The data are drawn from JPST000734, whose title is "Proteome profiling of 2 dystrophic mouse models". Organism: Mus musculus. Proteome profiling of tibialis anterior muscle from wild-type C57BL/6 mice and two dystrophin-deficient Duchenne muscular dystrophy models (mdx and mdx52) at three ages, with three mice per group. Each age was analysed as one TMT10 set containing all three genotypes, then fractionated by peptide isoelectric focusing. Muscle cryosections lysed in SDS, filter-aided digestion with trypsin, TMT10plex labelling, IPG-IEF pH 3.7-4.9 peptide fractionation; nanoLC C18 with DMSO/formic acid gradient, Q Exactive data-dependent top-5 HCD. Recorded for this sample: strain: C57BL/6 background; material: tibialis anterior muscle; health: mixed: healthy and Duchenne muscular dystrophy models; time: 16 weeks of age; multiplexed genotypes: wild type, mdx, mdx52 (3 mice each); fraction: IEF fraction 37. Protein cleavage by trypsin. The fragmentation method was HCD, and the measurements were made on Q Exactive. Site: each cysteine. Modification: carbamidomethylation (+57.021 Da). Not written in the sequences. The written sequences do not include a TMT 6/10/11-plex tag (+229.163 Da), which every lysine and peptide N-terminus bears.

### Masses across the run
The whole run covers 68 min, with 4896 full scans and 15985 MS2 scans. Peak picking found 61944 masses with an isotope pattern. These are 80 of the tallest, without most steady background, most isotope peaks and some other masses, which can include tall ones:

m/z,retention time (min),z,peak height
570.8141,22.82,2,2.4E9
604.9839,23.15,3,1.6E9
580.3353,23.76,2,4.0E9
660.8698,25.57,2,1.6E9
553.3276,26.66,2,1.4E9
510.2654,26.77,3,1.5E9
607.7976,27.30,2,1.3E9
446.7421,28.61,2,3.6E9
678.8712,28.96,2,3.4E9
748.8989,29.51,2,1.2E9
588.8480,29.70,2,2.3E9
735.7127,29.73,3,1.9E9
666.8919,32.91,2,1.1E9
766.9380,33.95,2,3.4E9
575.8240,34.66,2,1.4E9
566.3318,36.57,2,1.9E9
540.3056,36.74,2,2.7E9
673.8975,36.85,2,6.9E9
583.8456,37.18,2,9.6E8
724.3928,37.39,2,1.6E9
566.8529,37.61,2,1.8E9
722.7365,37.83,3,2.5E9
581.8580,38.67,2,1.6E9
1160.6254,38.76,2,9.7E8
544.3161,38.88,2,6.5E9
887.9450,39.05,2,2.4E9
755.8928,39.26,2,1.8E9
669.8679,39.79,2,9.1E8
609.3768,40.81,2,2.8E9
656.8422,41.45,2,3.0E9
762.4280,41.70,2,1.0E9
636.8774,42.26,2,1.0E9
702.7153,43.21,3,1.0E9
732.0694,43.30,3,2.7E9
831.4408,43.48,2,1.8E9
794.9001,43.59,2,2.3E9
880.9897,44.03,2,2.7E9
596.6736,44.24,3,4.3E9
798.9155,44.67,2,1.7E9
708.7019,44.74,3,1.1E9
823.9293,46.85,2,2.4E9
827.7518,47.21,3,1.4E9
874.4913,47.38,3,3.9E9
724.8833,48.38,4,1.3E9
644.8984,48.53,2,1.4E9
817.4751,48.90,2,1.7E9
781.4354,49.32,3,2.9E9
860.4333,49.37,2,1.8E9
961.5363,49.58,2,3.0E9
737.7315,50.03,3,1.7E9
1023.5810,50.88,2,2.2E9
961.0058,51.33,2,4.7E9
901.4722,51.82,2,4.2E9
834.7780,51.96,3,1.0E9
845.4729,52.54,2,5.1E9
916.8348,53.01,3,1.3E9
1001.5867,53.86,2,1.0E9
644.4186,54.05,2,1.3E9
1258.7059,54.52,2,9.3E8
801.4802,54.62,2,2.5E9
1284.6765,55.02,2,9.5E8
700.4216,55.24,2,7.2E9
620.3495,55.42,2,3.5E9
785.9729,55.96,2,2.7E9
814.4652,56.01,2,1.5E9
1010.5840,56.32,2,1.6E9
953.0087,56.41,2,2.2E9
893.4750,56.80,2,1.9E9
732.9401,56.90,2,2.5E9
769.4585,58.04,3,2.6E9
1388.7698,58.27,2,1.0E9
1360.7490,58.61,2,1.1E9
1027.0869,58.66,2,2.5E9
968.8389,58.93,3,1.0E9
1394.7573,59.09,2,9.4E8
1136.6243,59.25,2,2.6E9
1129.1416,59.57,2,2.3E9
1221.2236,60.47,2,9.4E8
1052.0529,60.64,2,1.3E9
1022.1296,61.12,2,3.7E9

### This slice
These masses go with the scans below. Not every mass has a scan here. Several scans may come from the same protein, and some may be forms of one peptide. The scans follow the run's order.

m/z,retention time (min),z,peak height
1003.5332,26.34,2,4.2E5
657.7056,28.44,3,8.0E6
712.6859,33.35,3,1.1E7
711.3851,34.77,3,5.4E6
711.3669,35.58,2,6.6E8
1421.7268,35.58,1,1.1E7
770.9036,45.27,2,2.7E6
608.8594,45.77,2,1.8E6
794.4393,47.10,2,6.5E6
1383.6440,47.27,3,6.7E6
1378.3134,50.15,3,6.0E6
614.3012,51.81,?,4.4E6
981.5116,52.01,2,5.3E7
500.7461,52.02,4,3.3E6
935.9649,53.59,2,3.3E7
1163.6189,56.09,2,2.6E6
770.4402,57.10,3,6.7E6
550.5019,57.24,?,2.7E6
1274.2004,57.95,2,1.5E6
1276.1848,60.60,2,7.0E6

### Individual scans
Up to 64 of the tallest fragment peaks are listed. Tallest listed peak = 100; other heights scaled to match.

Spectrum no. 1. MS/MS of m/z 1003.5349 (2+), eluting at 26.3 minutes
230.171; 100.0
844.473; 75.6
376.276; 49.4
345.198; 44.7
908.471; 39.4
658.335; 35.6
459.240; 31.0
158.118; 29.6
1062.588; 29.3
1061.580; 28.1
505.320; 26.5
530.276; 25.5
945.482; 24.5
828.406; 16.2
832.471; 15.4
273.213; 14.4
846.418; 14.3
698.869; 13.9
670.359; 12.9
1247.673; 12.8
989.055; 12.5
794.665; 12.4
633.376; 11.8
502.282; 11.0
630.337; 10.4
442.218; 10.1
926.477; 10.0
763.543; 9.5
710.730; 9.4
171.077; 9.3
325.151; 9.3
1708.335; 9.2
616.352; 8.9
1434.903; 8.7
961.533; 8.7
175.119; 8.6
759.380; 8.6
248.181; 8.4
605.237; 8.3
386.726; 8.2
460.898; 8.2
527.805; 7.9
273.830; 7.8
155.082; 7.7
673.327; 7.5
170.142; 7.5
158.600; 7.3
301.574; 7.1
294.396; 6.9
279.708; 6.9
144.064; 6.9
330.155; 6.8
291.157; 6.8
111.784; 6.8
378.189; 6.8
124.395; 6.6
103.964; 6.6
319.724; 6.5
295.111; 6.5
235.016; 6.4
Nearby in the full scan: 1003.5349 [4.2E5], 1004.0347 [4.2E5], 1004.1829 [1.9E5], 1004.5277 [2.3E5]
Annotation:
ion	m/z
y1 +K	376.276
y2 +E	505.320
y3 +Q	633.376
y5 +AQ	832.471
y7 +TQ	1061.580
y9 +SV	1247.673
b1 +D	345.198
b2 +N	459.240
b3 +A	530.276
b4 +Q	658.335
b5 +T	759.380
b6 +S	846.418
b7 +V	945.482
y3-NH3	616.352
b2-NH3	442.218
b6-H2O	828.406
a3	502.282
a4	630.337
tag ion	230.171
y7 isotope	1062.588
Likeliest peptide: DNAQTSVTQAQQEK
How sure: firm
Protein: Nuclear mitotic apparatus protein 1 (Numa1, E9Q7G0)

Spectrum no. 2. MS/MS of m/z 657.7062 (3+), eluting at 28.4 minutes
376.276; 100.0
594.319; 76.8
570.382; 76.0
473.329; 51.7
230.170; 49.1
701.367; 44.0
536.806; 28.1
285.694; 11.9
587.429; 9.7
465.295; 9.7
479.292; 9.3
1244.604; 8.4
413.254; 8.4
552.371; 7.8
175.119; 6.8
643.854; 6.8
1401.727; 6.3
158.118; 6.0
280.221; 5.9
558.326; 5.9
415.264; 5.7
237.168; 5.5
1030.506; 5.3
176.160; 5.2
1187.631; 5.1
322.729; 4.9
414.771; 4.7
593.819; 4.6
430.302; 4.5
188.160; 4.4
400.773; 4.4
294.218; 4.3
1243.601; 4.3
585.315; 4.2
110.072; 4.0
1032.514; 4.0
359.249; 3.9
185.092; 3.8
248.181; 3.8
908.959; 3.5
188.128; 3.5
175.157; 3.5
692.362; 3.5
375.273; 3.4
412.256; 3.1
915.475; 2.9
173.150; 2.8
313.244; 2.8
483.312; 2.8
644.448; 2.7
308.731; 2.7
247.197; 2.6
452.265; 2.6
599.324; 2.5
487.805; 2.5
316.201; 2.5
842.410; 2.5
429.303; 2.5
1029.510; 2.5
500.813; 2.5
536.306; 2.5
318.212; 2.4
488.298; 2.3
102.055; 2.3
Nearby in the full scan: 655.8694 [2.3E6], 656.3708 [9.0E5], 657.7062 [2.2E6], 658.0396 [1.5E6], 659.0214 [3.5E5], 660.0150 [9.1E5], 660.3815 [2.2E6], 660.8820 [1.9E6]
Annotation:
ion	m/z
y1 +K	376.276
y2 +P	473.329
y2++	237.168
y3 +P	570.382
y3++	285.694
b1 +K	587.429
b1++	294.218
b2 +G	644.448
b2++	322.729
b4++ +PS	414.771
b5++ +E	479.292
b6++ +D	536.806
b7 +D	1187.631
b7++	594.319
b8++ +V	643.854
b9 +D	1401.727
b9++	701.367
y1-NH3	359.249
y3-H2O	552.371
b7-H2O++	585.315
b9-H2O++	692.362
int. PS	185.092
immonium E	102.055
tag ion	230.170
Likeliest peptide: KGPSEDDVDPPK
How sure: firm
Protein: Nucleolar RNA helicase 2 (Ddx21, Q9JIK5)

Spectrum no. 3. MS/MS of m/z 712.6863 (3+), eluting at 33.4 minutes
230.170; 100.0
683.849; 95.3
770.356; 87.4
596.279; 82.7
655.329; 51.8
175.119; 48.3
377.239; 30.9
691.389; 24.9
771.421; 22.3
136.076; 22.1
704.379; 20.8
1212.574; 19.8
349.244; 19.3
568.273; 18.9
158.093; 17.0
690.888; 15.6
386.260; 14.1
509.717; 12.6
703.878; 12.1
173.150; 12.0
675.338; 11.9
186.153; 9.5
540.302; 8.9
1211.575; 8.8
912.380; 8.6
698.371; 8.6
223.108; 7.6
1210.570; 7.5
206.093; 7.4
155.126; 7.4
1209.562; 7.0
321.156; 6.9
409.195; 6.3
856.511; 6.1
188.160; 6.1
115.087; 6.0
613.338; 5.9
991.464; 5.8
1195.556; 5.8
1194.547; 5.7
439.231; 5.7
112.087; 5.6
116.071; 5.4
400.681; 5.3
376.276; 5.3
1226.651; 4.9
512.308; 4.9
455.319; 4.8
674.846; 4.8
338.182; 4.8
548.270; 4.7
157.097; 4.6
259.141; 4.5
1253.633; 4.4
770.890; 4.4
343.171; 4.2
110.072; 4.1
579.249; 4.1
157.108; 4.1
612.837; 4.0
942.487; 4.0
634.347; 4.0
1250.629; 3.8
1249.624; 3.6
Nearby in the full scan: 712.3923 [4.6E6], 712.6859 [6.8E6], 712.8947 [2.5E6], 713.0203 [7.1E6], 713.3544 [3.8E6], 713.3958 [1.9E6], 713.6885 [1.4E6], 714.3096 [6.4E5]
Annotation:
ion	m/z
y1 +R	175.119
y2 +Y	338.182
y5 +GNS	596.279
y8 +SND	912.380
y10++ +PK	683.849
b1 +F	377.239
b2 +Y	540.302
b3 +D	655.329
b4 +D	770.356
b6++ +PK	612.837
b9++ +SND	770.890
y1-H2O	157.108
y1-NH3	158.093
y2-NH3	321.156
y5-NH3	579.249
y10-H2O++	674.846
y10-NH3++	675.338
a1	349.244
a2	512.308
int. PK	455.319
int. PKSND	771.421
immonium R-NH3	112.087
immonium Y	136.076
tag ion	230.170
b6++ isotope	613.338
Likeliest peptide: FYDDPKSNDGNSYR
How sure: firm
Protein: NADH dehydrogenase [ubiquinone] 1 alpha subcomplex subunit 10, mitochondrial (Ndufa10, Q99LC3)

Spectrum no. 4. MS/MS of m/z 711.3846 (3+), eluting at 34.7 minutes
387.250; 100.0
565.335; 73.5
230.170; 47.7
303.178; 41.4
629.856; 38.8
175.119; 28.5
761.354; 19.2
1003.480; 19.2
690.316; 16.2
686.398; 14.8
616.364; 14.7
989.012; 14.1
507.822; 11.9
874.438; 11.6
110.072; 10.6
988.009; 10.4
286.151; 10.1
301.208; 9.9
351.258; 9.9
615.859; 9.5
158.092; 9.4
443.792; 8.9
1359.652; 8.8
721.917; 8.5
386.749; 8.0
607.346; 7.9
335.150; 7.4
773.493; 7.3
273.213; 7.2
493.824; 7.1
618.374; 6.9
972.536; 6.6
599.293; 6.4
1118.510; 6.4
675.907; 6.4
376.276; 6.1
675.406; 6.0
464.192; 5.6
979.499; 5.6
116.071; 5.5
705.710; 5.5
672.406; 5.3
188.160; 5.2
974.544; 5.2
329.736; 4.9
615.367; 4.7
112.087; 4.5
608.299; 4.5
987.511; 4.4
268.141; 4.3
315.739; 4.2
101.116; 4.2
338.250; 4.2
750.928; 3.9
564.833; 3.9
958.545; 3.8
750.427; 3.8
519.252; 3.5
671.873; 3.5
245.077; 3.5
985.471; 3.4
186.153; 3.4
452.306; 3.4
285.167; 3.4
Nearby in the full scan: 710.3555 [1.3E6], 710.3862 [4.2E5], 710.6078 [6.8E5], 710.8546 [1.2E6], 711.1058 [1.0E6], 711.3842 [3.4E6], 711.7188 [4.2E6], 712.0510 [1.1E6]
Annotation:
ion	m/z
y1 +R	175.119
y2 +Q	303.178
y4 +SE	519.252
y6 +GN	690.316
y7 +A	761.354
y8 +L	874.438
y9 +E	1003.480
y10 +D	1118.510
y12 +LQ	1359.652
b1 +A	301.208
b2++ +K	329.736
b3 +D	773.493
b3++	387.250
b4++ +L	443.792
b5++ +Q	507.822
b6++ +D	565.335
b7++ +E	629.856
b8++ +L	686.398
b9++ +A	721.917
b10++ +G	750.427
y1-NH3	158.092
y2-H2O	285.167
y2-NH3	286.151
y9-H2O	985.471
a1	273.213
p-NH3+++	705.710
int. DE	245.077
immonium R-NH3	112.087
tag ion	230.170
b10++ isotope	750.928
Likeliest peptide: AKDLQDELAGNSEQR
How sure: firm
Protein: Structural maintenance of chromosomes protein 3 (Smc3, Q9CW03)

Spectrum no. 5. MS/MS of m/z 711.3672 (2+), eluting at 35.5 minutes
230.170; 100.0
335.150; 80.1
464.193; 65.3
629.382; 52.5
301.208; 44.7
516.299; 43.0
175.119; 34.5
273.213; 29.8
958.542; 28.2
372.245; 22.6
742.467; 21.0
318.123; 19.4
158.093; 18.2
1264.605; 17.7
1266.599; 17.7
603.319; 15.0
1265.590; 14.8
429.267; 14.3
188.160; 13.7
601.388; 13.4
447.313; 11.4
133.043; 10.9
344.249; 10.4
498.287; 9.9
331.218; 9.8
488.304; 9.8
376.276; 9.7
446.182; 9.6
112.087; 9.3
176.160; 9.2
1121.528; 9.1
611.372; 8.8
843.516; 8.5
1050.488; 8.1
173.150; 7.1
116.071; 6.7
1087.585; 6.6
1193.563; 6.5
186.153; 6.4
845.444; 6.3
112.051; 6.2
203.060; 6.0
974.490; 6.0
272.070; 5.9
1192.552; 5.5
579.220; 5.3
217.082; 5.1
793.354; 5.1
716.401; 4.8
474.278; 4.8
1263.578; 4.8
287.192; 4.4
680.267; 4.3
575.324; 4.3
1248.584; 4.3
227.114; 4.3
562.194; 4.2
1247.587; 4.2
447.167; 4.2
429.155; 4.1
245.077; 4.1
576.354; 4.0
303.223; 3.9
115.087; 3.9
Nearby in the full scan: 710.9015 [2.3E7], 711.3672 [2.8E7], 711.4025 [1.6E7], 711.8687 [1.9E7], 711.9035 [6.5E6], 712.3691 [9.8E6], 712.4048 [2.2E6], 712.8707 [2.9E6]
Annotation:
ion	m/z
y1 +R	175.119
y2 +C	335.150
y3 +E	464.193
y4 +D	579.220
y5 +T	680.267
y6 +L	793.354
y9 +GSL	1050.488
y10 +A	1121.528
b1 +A	301.208
b2 +A	372.245
b3 +G	429.267
b4 +S	516.299
b5 +L	629.382
b6 +L	742.467
b7 +T	843.516
b8 +D	958.542
b9 +E	1087.585
y1-NH3	158.093
y2-NH3	318.123
y3-H2O	446.182
y3-NH3	447.167
y4-NH3	562.194
b4-H2O	498.287
b5-H2O	611.372
a1	273.213
a2	344.249
a4	488.304
a5	601.388
int. TD	217.082
int. DE	245.077
immonium R-NH3	112.087
immonium C(cam)	133.043
tag ion	230.170
Likeliest peptide: AAGSLLTDECR
How sure: firm
Protein: ADP-ribose glycohydrolase MACROD1 (Macrod1, Q922B1)

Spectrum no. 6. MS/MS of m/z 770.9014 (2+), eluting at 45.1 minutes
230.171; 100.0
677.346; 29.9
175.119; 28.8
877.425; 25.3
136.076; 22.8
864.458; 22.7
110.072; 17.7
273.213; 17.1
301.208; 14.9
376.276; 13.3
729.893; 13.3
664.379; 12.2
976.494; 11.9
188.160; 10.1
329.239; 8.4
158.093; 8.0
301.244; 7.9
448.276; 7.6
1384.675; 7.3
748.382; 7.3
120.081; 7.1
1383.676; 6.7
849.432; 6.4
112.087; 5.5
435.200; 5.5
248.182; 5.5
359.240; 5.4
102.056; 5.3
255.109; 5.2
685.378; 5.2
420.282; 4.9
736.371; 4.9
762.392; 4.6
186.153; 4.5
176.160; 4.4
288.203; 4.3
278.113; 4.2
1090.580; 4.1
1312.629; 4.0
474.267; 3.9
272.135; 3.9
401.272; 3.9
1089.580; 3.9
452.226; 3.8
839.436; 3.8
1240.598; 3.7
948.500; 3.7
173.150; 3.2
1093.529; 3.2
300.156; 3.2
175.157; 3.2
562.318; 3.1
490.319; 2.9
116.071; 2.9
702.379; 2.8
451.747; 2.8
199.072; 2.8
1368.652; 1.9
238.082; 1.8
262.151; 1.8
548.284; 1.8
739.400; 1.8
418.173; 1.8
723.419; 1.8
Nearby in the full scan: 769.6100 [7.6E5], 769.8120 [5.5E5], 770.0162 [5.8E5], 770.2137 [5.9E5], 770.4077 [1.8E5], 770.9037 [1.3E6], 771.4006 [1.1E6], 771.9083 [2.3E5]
Annotation:
ion	m/z
y1 +R	175.119
y3 +YN	452.226
y5 +VL	664.379
y7 +AE	864.458
y9 +ND	1093.529
y10 +F	1240.598
b1 +A	301.208
b2 +F	448.276
b3 +N	562.318
b4 +D	677.346
b5 +A	748.382
b6 +E	877.425
b7 +V	976.494
b8 +L	1089.580
y1-NH3	158.093
y2-NH3	272.135
y3-NH3	435.200
y4-NH3	548.284
a1	273.213
a2	420.282
a6	849.432
a7	948.500
p-NH3++	762.392
int. YN	278.113
int. AEV	300.156
immonium E	102.056
immonium R-NH3	112.087
immonium F	120.081
immonium Y	136.076
tag ion	230.171
b8 isotope	1090.580
Likeliest peptide: AFNDAEVLYNR
How sure: firm
Protein: Structural maintenance of chromosomes protein 6 (Smc6, Q924W5)

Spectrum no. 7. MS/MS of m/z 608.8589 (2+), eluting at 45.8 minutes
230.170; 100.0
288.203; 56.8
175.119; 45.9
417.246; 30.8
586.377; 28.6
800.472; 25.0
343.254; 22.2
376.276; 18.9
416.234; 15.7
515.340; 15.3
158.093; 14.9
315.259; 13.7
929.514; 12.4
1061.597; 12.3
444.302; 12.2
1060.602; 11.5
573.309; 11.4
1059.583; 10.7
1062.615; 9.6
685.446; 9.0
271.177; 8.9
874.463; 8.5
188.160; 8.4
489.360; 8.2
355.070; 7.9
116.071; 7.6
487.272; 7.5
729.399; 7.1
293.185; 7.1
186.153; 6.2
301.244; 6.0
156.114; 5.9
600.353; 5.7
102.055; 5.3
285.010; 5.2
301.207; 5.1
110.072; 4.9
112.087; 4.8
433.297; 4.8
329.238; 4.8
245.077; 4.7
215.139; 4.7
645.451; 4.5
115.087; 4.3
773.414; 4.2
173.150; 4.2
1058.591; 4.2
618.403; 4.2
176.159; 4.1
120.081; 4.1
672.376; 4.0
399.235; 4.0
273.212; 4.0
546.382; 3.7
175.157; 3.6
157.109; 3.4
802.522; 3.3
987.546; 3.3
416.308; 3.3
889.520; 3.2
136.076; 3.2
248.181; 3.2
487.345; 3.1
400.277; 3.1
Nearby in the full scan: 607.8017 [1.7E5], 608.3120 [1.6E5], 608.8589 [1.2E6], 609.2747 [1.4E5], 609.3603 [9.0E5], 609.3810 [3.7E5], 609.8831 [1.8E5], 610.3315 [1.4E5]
Annotation:
ion	m/z
y1 +R	175.119
y2 +L	288.203
y3 +E	417.246
y7	773.414
y8 +T	874.463
b1 +L	343.254
b2 +T	444.302
b3 +A	515.340
b4 +A	586.377
b5 +V	685.446
b6 +D	800.472
b7 +E	929.514
y1-H2O	157.109
y1-NH3	158.093
y2-NH3	271.177
y3-H2O	399.235
a1	315.259
a2	416.308
a3	487.345
int. DE	245.077
immonium E	102.055
immonium R-NH3	112.087
tag ion	230.170
Likeliest peptide: LTAAVDELR
How sure: firm
Protein: Peroxisomal trans-2-enoyl-CoA reductase (Pecr, Q99MZ7)

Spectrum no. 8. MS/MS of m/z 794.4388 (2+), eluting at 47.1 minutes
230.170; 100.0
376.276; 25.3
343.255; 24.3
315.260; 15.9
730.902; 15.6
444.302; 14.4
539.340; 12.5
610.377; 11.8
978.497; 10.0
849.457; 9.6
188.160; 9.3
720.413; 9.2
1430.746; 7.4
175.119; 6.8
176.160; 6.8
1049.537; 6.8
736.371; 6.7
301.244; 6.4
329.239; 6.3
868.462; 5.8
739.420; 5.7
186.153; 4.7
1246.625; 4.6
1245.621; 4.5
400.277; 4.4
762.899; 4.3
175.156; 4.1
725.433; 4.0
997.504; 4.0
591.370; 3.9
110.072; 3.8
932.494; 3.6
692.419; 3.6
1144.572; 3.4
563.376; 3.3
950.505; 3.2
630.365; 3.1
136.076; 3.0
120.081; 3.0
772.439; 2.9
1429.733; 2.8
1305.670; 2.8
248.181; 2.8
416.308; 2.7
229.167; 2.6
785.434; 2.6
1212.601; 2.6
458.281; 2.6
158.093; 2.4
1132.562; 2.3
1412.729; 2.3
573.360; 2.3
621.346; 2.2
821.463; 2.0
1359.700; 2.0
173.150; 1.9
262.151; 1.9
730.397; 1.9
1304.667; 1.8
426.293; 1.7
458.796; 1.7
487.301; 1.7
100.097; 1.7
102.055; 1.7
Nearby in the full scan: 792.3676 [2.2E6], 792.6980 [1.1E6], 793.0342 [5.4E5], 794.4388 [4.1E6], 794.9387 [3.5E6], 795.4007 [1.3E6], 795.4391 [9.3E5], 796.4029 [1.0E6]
Annotation:
ion	m/z
y1 +K	376.276
y2 +Y	539.340
y3 +A	610.377
y4 +E	739.420
y5 +E	868.462
y6 +E	997.504
y7 +F	1144.572
y8 +T	1245.621
b1 +L	343.255
b2 +T	444.302
b3 +F	591.370
b4 +E	720.413
b5 +E	849.457
b6 +E	978.497
b7 +A	1049.537
b8 +Y	1212.601
b2-H2O	426.293
b3-H2O	573.360
a1	315.260
a2	416.308
a3	563.376
a4	692.419
a5	821.463
a6	950.505
p-H2O++	785.434
immonium E	102.055
immonium F	120.081
immonium Y	136.076
tag ion	230.170
y8 isotope	1246.625
Likeliest peptide: LTFEEEAYK
How sure: firm
Protein: Protein HTATIP2 (Htatip2, Q9Z2G9)

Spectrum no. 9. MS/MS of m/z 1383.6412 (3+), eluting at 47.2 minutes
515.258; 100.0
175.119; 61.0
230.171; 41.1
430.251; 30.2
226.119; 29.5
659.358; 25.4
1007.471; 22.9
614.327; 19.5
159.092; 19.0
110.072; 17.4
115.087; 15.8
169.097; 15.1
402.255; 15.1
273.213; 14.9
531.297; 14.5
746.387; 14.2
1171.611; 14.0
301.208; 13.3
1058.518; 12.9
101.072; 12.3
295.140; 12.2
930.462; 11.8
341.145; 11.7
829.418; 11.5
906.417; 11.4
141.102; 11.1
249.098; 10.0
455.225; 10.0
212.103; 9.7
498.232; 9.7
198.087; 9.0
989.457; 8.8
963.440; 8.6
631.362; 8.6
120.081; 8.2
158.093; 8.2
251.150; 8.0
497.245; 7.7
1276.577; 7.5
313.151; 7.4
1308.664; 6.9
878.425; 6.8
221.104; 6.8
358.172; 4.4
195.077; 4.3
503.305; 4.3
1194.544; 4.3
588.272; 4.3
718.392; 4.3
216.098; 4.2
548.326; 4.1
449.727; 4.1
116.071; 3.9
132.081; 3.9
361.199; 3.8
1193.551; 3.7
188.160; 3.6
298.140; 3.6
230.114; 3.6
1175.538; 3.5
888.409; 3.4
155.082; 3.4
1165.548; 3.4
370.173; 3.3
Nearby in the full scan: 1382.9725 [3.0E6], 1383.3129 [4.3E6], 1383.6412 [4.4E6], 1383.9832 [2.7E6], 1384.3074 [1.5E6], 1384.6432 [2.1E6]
Annotation:
ion	m/z
y1 +R	175.119
y5	515.258
y6 +V	614.327
y8 +SQ	829.418
y9 +T	930.462
y10 +Q	1058.518
y11 +L	1171.611
y12 +H	1308.664
b1 +A	301.208
b2 +E	430.251
b3 +T	531.297
b4 +Q	659.358
b5 +S	746.387
b6 +C	906.417
b7 +T	1007.471
b8 +W	1193.551
y1-NH3	158.093
y5-H2O	497.245
y5-NH3	498.232
b6-H2O	888.409
b7-H2O	989.457
b8-H2O	1175.538
b9-CH4SO	1276.577
a1	273.213
a2	402.255
a3	503.305
a4	631.362
a5	718.392
a6	878.425
a8	1165.548
int. PA-CO	141.102
int. GP	155.082
int. PA	169.097
int. QS-H2O	198.087
int. NP	212.103
int. QS	216.098
int. PQ	226.119
int. TQ	230.114
int. HL	251.150
int. PQS-H2O	295.140
int. PAE	298.140
int. PQS	313.151
int. PAGD	341.145
int. GPQS	370.173
immonium Q	101.072
immonium H	110.072
immonium F	120.081
immonium W	159.092
tag ion	230.171
b8 isotope	1194.544
Likeliest peptide: AETQSCTWM(ox)FGPQSLNPAEGSGEQHLQTSQVPAGDR at M+2
How sure: tentative
Close rivals: AETQSCTWM(ox)FGPQSLN(deam)PAEGSGEQHLQTSQVPAGDR at M+1 [speculative]; AETQSCTWM(ox)FGPQ(deam)SLNPAEGSGEQHLQTSQVPAGDR at M+1 [speculative]; AETQSCTWM(ox)FGPQSLNPAEGSGEQ(deam)HLQTSQVPAGDR at M+1 [speculative]
The 1 Da shift has two readings: isotope or deamidation.
Protein: Xin actin-binding repeat-containing protein 1 (Xirp1, O70373), if the peptide is right

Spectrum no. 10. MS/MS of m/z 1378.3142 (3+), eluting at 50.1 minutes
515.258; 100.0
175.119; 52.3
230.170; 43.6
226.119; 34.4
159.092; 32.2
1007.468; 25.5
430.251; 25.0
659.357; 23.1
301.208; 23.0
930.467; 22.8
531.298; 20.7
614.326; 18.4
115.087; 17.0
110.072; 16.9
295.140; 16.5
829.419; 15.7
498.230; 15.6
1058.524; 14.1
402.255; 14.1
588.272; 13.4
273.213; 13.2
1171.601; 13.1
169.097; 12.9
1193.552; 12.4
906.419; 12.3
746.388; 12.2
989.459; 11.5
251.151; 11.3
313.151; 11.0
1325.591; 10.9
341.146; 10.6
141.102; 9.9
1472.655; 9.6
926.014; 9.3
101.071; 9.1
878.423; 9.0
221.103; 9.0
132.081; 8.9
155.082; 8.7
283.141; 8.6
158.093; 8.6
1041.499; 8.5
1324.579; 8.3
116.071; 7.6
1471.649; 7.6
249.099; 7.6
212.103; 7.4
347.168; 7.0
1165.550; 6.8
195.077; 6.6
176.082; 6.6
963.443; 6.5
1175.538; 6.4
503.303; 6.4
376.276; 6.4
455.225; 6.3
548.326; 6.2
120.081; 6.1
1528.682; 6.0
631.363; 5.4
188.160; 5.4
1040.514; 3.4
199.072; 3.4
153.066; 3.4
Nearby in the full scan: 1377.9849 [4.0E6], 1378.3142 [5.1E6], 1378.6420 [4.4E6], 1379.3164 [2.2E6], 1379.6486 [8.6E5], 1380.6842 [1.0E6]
Annotation:
ion	m/z
y1 +R	175.119
y3 +GD	347.168
y5 +PA	515.258
y6 +V	614.326
y8 +SQ	829.419
y9 +T	930.467
y10 +Q	1058.524
y11 +L	1171.601
b1 +A	301.208
b2 +E	430.251
b3 +T	531.298
b4 +Q	659.357
b5 +S	746.388
b6 +C	906.419
b7 +T	1007.468
b8 +W	1193.552
b9 +M	1324.579
b10 +F	1471.649
b11 +G	1528.682
y1-NH3	158.093
y5-NH3	498.230
y10-H2O	1040.514
y10-NH3	1041.499
b7-H2O	989.459
b8-H2O	1175.538
a1	273.213
a2	402.255
a3	503.303
a4	631.363
a6	878.423
a8	1165.550
int. PA-CO	141.102
int. GP	155.082
int. PA	169.097
int. NP	212.103
int. PQ	226.119
int. HL	251.151
int. GPQ	283.141
int. PQS-H2O	295.140
int. PQS	313.151
int. PAGD	341.146
immonium Q	101.071
immonium H	110.072
immonium F	120.081
immonium W	159.092
tag ion	230.170
b9 isotope	1325.591
b10 isotope	1472.655
Likeliest peptide: AETQSCTWMFGPQSLNPAEGSGEQHLQTSQVPAGDR at M+2
How sure: firm
Protein: Xin actin-binding repeat-containing protein 1 (Xirp1, O70373)

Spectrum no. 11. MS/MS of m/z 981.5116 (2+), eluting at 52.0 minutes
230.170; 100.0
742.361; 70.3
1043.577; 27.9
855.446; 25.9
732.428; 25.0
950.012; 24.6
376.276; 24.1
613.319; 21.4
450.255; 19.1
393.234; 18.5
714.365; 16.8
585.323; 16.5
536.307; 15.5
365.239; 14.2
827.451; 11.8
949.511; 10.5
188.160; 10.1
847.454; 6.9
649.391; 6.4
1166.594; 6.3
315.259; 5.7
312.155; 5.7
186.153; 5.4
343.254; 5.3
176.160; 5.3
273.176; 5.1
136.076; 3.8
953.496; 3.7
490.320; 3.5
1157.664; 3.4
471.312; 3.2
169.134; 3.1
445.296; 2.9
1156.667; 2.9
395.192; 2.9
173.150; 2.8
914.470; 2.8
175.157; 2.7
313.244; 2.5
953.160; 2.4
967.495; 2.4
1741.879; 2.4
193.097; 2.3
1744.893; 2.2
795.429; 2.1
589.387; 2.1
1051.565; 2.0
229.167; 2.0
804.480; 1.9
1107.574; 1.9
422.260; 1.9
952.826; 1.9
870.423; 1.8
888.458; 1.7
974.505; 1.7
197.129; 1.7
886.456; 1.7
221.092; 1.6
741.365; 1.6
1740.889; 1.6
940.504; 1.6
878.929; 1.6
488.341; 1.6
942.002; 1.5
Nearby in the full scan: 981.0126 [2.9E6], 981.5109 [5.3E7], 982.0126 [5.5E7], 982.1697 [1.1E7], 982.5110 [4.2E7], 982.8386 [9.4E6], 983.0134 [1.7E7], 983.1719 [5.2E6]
Annotation:
ion	m/z
y1 +K	376.276
y2 +C	536.307
y3 +L	649.391
y7	1107.574
b1 +Y	393.234
b2 +G	450.255
b3 +Y	613.319
b4 +E	742.361
b5 +I	855.446
b7 +PV	1051.565
b8 +D	1166.594
y4-CH4SO	732.428
y5-CH4SO	847.454
y7-CH4SO	1043.577
y8-CH4SO	1156.667
a1	365.239
a2	422.260
a3	585.323
a4	714.365
a5	827.451
p-CH4SO++	949.511
int. PV-CO	169.134
int. GY-CO	193.097
int. PV	197.129
int. GY	221.092
int. PVD	312.155
immonium Y	136.076
tag ion	230.170
y8-CH4SO isotope	1157.664
Likeliest peptide: YGYEIPVDM(ox)LCK
How sure: firm
Protein: Proteasome subunit alpha type-6 (Psma6, Q9QUM9)

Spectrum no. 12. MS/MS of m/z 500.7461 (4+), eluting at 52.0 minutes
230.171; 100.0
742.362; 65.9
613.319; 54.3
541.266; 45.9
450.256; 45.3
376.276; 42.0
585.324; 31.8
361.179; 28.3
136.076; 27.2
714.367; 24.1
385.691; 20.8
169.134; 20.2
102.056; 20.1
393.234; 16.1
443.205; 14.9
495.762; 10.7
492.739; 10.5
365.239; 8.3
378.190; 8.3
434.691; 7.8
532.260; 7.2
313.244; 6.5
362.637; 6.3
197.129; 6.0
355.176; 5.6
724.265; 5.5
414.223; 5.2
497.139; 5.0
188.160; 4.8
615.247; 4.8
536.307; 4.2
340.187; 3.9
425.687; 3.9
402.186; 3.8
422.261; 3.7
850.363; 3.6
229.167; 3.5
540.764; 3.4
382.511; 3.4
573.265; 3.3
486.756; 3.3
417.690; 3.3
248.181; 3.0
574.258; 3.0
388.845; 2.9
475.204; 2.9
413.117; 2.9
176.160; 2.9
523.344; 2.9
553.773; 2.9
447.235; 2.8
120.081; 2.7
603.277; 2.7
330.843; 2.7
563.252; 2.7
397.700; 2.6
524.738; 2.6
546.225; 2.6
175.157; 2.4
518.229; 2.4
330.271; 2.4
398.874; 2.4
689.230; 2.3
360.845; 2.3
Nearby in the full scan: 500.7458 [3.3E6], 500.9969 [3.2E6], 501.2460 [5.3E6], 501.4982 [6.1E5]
Relative to scan 11, this peptide measures about 37.95 Da heavier. Shared peaks include that scan's b1, b2, b3, b4, y1 and y2.
Annotation:
ion	m/z
y1 +K	376.276
y2 +C	536.307
y5++ +D(ca)M(ox)L	475.204
y6++ +V	524.738
y7++ +P	573.265
b1 +Y	393.234
b2 +G	450.256
b3 +Y	613.319
b4 +E	742.362
y5-CH4SO++	443.205
y6-CH4SO++	492.739
y7-CH4SO++	541.266
a1	365.239
a2	422.261
a3	585.324
a4	714.367
int. PV-CO	169.134
int. PV	197.129
int. EIP	340.187
int. PVD(ca)M(ox)	497.139
immonium E	102.056
immonium Y	136.076
tag ion	230.171
Likeliest peptide: YGYEIPVDM(ox)LCK with a calcium ion in place of two protons (+37.947 Da) (unlocalised)
How sure: good
Protein: Proteasome subunit alpha type-6 (Psma6, Q9QUM9)

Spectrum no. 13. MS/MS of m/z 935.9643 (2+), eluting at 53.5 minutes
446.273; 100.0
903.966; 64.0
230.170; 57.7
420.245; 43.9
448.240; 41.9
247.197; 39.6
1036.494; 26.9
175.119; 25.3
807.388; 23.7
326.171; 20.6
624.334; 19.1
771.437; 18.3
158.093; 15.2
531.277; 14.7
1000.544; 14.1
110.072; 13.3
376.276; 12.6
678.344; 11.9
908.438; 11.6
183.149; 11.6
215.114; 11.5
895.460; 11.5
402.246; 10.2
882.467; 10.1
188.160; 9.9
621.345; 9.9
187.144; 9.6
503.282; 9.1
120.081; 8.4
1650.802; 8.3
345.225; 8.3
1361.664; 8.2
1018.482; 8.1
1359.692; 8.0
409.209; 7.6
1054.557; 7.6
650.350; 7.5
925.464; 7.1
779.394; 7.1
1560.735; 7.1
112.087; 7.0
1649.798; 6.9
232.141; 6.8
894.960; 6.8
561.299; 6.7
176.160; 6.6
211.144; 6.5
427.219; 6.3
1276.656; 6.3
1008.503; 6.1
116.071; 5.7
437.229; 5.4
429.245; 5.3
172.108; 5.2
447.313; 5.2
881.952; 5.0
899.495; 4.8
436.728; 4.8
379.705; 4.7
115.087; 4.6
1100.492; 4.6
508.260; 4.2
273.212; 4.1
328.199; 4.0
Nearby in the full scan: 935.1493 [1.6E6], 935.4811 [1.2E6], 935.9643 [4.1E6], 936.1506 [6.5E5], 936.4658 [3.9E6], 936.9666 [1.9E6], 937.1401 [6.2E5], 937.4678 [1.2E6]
Annotation:
ion	m/z
y1 +R	175.119
y2 +G	232.141
y3 +L	345.225
y4 +T	446.273
y5 +D	561.299
y7 +PL	771.437
y8 +Q	899.495
y9 +T	1000.544
y11 +FE	1276.656
b1 +W(diox)	448.240
b6	1100.492
y1-NH3	158.093
y2-NH3	215.114
y3-NH3	328.199
y4-NH3	429.245
y8-NH3	882.467
y12-CH4SO	1359.692
b2-CH4SO	531.277
b3-CH4SO	678.344
b4-CH4SO	807.388
b5-CH4SO	908.438
b6-CH4SO	1036.494
b9-CH4SO	1361.664
a1	420.245
p-CH4SO++	903.966
int. PLD	326.171
int. PLDT	427.219
immonium R-NH3	112.087
immonium F	120.081
tag ion	230.170
Likeliest peptide: W(diox)M(ox)FETQPLDTLGR
How sure: good
Protein: Xin actin-binding repeat-containing protein 1 (Xirp1, O70373)

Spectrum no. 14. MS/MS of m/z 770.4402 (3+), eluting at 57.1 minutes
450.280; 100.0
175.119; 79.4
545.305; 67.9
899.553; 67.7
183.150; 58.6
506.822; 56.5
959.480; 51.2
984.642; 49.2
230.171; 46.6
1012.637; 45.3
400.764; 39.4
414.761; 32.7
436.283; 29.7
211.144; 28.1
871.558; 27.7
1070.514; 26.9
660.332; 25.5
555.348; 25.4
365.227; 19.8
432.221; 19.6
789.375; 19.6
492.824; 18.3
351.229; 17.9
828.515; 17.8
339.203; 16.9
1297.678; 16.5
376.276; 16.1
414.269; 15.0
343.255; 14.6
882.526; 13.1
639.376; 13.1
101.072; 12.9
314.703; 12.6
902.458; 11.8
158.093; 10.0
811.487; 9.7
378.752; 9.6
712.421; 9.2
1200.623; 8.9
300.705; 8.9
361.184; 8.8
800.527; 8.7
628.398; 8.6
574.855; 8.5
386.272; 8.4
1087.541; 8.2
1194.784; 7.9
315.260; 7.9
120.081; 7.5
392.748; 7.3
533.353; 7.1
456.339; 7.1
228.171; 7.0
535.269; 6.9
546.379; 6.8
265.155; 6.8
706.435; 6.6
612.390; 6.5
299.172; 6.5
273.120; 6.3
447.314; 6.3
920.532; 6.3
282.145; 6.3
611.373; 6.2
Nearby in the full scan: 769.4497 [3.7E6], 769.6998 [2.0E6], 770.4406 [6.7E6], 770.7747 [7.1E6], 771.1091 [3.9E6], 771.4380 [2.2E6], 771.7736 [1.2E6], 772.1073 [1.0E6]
Annotation:
ion	m/z
y1 +R	175.119
y3 +AD	361.184
y4 +A	432.221
y5 +L	545.305
y6 +D	660.332
y7 +E	789.375
y8 +L	902.458
y9 +G	959.480
y10 +Q	1087.541
y11 +L	1200.623
y12 +P	1297.678
b1 +R	386.272
b3 +LE	628.398
b3++	314.703
b4++ +T	365.227
b5 +V	828.515
b5++	414.761
b6 +A	899.553
b6++	450.280
b7 +L	1012.637
b7++	506.822
b8++ +P	555.348
y1-NH3	158.093
y2-NH3	273.120
y10-NH3	1070.514
y10-H2O++	535.269
b3-NH3	611.373
b4-NH3	712.421
b5-NH3	811.487
b6-NH3	882.526
a6	871.558
a7	984.642
int. LP-CO	183.150
int. LP	211.144
int. LQG	299.172
int. PLQ	339.203
immonium Q	101.072
tag ion	230.171
Likeliest peptide: RLETVALPLQGLEDLAADR
How sure: firm
Protein: Microtubule-actin cross-linking factor 1, isoforms 1/2/3/4 (Macf1, Q9QXZ0)

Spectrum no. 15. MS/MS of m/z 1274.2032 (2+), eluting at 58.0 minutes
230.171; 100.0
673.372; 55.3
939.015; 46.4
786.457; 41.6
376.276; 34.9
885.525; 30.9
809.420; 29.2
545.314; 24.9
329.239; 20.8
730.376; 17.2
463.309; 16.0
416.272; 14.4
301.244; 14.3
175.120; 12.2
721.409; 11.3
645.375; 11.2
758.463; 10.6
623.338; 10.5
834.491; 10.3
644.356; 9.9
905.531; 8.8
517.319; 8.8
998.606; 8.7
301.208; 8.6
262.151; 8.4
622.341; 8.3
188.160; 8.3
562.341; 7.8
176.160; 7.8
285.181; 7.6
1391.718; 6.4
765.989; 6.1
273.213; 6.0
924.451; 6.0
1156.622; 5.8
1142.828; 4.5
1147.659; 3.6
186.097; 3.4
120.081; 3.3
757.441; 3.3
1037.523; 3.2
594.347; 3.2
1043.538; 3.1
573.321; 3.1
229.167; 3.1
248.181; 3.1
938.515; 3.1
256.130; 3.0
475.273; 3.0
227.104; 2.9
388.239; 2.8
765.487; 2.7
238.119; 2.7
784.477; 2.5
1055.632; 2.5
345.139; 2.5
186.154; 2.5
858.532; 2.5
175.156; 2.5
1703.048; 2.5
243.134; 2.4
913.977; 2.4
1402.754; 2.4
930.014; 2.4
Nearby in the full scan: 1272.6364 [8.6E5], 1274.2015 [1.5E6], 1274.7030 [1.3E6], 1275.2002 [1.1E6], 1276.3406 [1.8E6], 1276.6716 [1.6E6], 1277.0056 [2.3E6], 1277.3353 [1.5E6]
Annotation:
ion	m/z
y1 +K	376.276
y2 +S	463.309
y3 +C	623.338
y4 +W	809.420
y5 +D	924.451
y6 +L	1037.523
y10	1391.718
b1 +V	329.239
b2 +S	416.272
b3 +E	545.314
b4 +Q	673.372
b5 +I	786.457
b6 +V	885.525
b7 +I	998.606
b8 +G	1055.632
a1	301.244
a3	517.319
a4	645.375
a5	758.463
int. GTP-H2O	238.119
int. GTP	256.130
int. SEQ	345.139
tag ion	230.171
Likeliest peptide: VSEQIVIGTPGTVLDWCSK
How sure: firm
Protein: ATP-dependent RNA helicase DDX19A (Ddx19a, Q61655)

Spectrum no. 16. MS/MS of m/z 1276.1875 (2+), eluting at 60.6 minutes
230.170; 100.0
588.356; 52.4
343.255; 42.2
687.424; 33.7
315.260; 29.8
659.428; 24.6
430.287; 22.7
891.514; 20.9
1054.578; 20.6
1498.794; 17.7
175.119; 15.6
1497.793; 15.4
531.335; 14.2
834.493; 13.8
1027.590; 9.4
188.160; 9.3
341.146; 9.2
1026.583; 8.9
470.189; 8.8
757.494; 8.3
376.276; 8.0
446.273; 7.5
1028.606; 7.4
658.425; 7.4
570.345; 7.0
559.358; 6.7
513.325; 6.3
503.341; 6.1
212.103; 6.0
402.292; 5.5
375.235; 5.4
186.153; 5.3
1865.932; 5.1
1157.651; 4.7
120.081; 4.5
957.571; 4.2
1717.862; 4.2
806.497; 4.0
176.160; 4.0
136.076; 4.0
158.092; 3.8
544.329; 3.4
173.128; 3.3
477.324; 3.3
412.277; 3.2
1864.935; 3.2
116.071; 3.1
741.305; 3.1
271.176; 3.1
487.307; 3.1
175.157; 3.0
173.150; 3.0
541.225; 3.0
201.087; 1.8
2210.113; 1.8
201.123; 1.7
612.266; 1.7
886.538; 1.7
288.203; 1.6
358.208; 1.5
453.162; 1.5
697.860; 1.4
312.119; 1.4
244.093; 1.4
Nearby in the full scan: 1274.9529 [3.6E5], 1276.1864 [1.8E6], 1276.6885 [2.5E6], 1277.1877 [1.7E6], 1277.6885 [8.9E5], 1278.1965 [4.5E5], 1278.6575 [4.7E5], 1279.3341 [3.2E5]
Annotation:
ion	m/z
y1 +R	175.119
y2 +L	288.203
y3 +S	375.235
y4 +A	446.273
y5 +L	559.358
y6 +V	658.425
y7 +V	757.494
y8 +E	886.538
y9 +A	957.571
y10 +A	1028.606
y11 +E	1157.651
y14 +PNE	1497.793
y17 +FGY	1864.935
b1 +I	343.255
b2 +S	430.287
b3 +T	531.335
b4 +G	588.356
b5 +V	687.424
b6 +F	834.493
b7 +G	891.514
b8 +Y	1054.578
y1-NH3	158.092
y2-NH3	271.176
y3-NH3	358.208
b2-H2O	412.277
b3-H2O	513.325
b4-H2O	570.345
a1	315.260
a2	402.292
a3	503.341
a5	659.428
a6	806.497
a8	1026.583
int. SL-CO	173.128
int. EA	201.087
int. SL	201.123
int. PN	212.103
int. NE	244.093
int. PNE	341.146
int. PNEE	470.189
int. PNEEA	541.225
int. PNEEAA	612.266
immonium F	120.081
immonium Y	136.076
tag ion	230.170
a8 isotope	1027.590
y14 isotope	1498.794
y17 isotope	1865.932
Likeliest peptide: ISTGVFGYPNEEAAEVVLASLR
How sure: firm
Protein: ADP-ribose glycohydrolase MACROD1 (Macrod1, Q922B1)

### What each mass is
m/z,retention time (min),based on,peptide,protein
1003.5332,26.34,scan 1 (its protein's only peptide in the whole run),DNAQTSVTQAQQEK,Numa1 (rests on one peptide)
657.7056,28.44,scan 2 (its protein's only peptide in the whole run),KGPSEDDVDPPK,Ddx21 (rests on one peptide)
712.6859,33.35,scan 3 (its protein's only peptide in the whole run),FYDDPKSNDGNSYR,Ndufa10 (rests on one peptide)
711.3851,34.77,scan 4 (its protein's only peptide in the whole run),AKDLQDELAGNSEQR,Smc3 (rests on one peptide)
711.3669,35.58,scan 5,AAGSLLTDECR,Macrod1
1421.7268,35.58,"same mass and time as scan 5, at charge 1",AAGSLLTDECR,Macrod1
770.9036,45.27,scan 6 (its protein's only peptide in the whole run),AFNDAEVLYNR,Smc6 (rests on one peptide)
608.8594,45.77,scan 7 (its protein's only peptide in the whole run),LTAAVDELR,Pecr (rests on one peptide)
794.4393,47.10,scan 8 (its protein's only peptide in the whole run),LTFEEEAYK,Htatip2 (rests on one peptide)
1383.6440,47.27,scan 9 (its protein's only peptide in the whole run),AETQSCTWM(ox)FGPQSLNPAEGSGEQHLQTSQVPAGDR at M+2 (only a guess),"Xirp1, if the peptide is right (rests on one peptide)"
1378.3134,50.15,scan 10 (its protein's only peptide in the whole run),AETQSCTWMFGPQSLNPAEGSGEQHLQTSQVPAGDR at M+2,Xirp1 (rests on one peptide)
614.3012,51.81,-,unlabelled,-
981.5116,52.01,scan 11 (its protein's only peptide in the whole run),YGYEIPVDM(ox)LCK,Psma6 (rests on one peptide)
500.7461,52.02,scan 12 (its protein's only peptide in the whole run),"YGYEIPVDM(ox)LCK, carrying a calcium ion in place of two protons (+37.947 Da) at an undetermined site",Psma6 (rests on one peptide)
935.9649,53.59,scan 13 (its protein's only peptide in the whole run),W(diox)M(ox)FETQPLDTLGR,Xirp1 (rests on one peptide)
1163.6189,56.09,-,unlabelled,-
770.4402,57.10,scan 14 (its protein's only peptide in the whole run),RLETVALPLQGLEDLAADR,Macf1 (rests on one peptide)
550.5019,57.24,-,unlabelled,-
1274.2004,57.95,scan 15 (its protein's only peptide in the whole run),VSEQIVIGTPGTVLDWCSK,Ddx19a (rests on one peptide)
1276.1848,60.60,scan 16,ISTGVFGYPNEEAAEVVLASLR,Macrod1

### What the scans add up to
- Scans 5 and 16: 2 peptides of ADP-ribose glycohydrolase MACROD1 (Macrod1, Q922B1). These scans cover residues 188-198 and 265-286 of its 323 residues.
- Scans 10 and 13: 2 peptides of Xin actin-binding repeat-containing protein 1 (Xirp1, O70373). These scans cover residues 518-530 and 625-660 of its 1129 residues. Scan 9 may belong here too.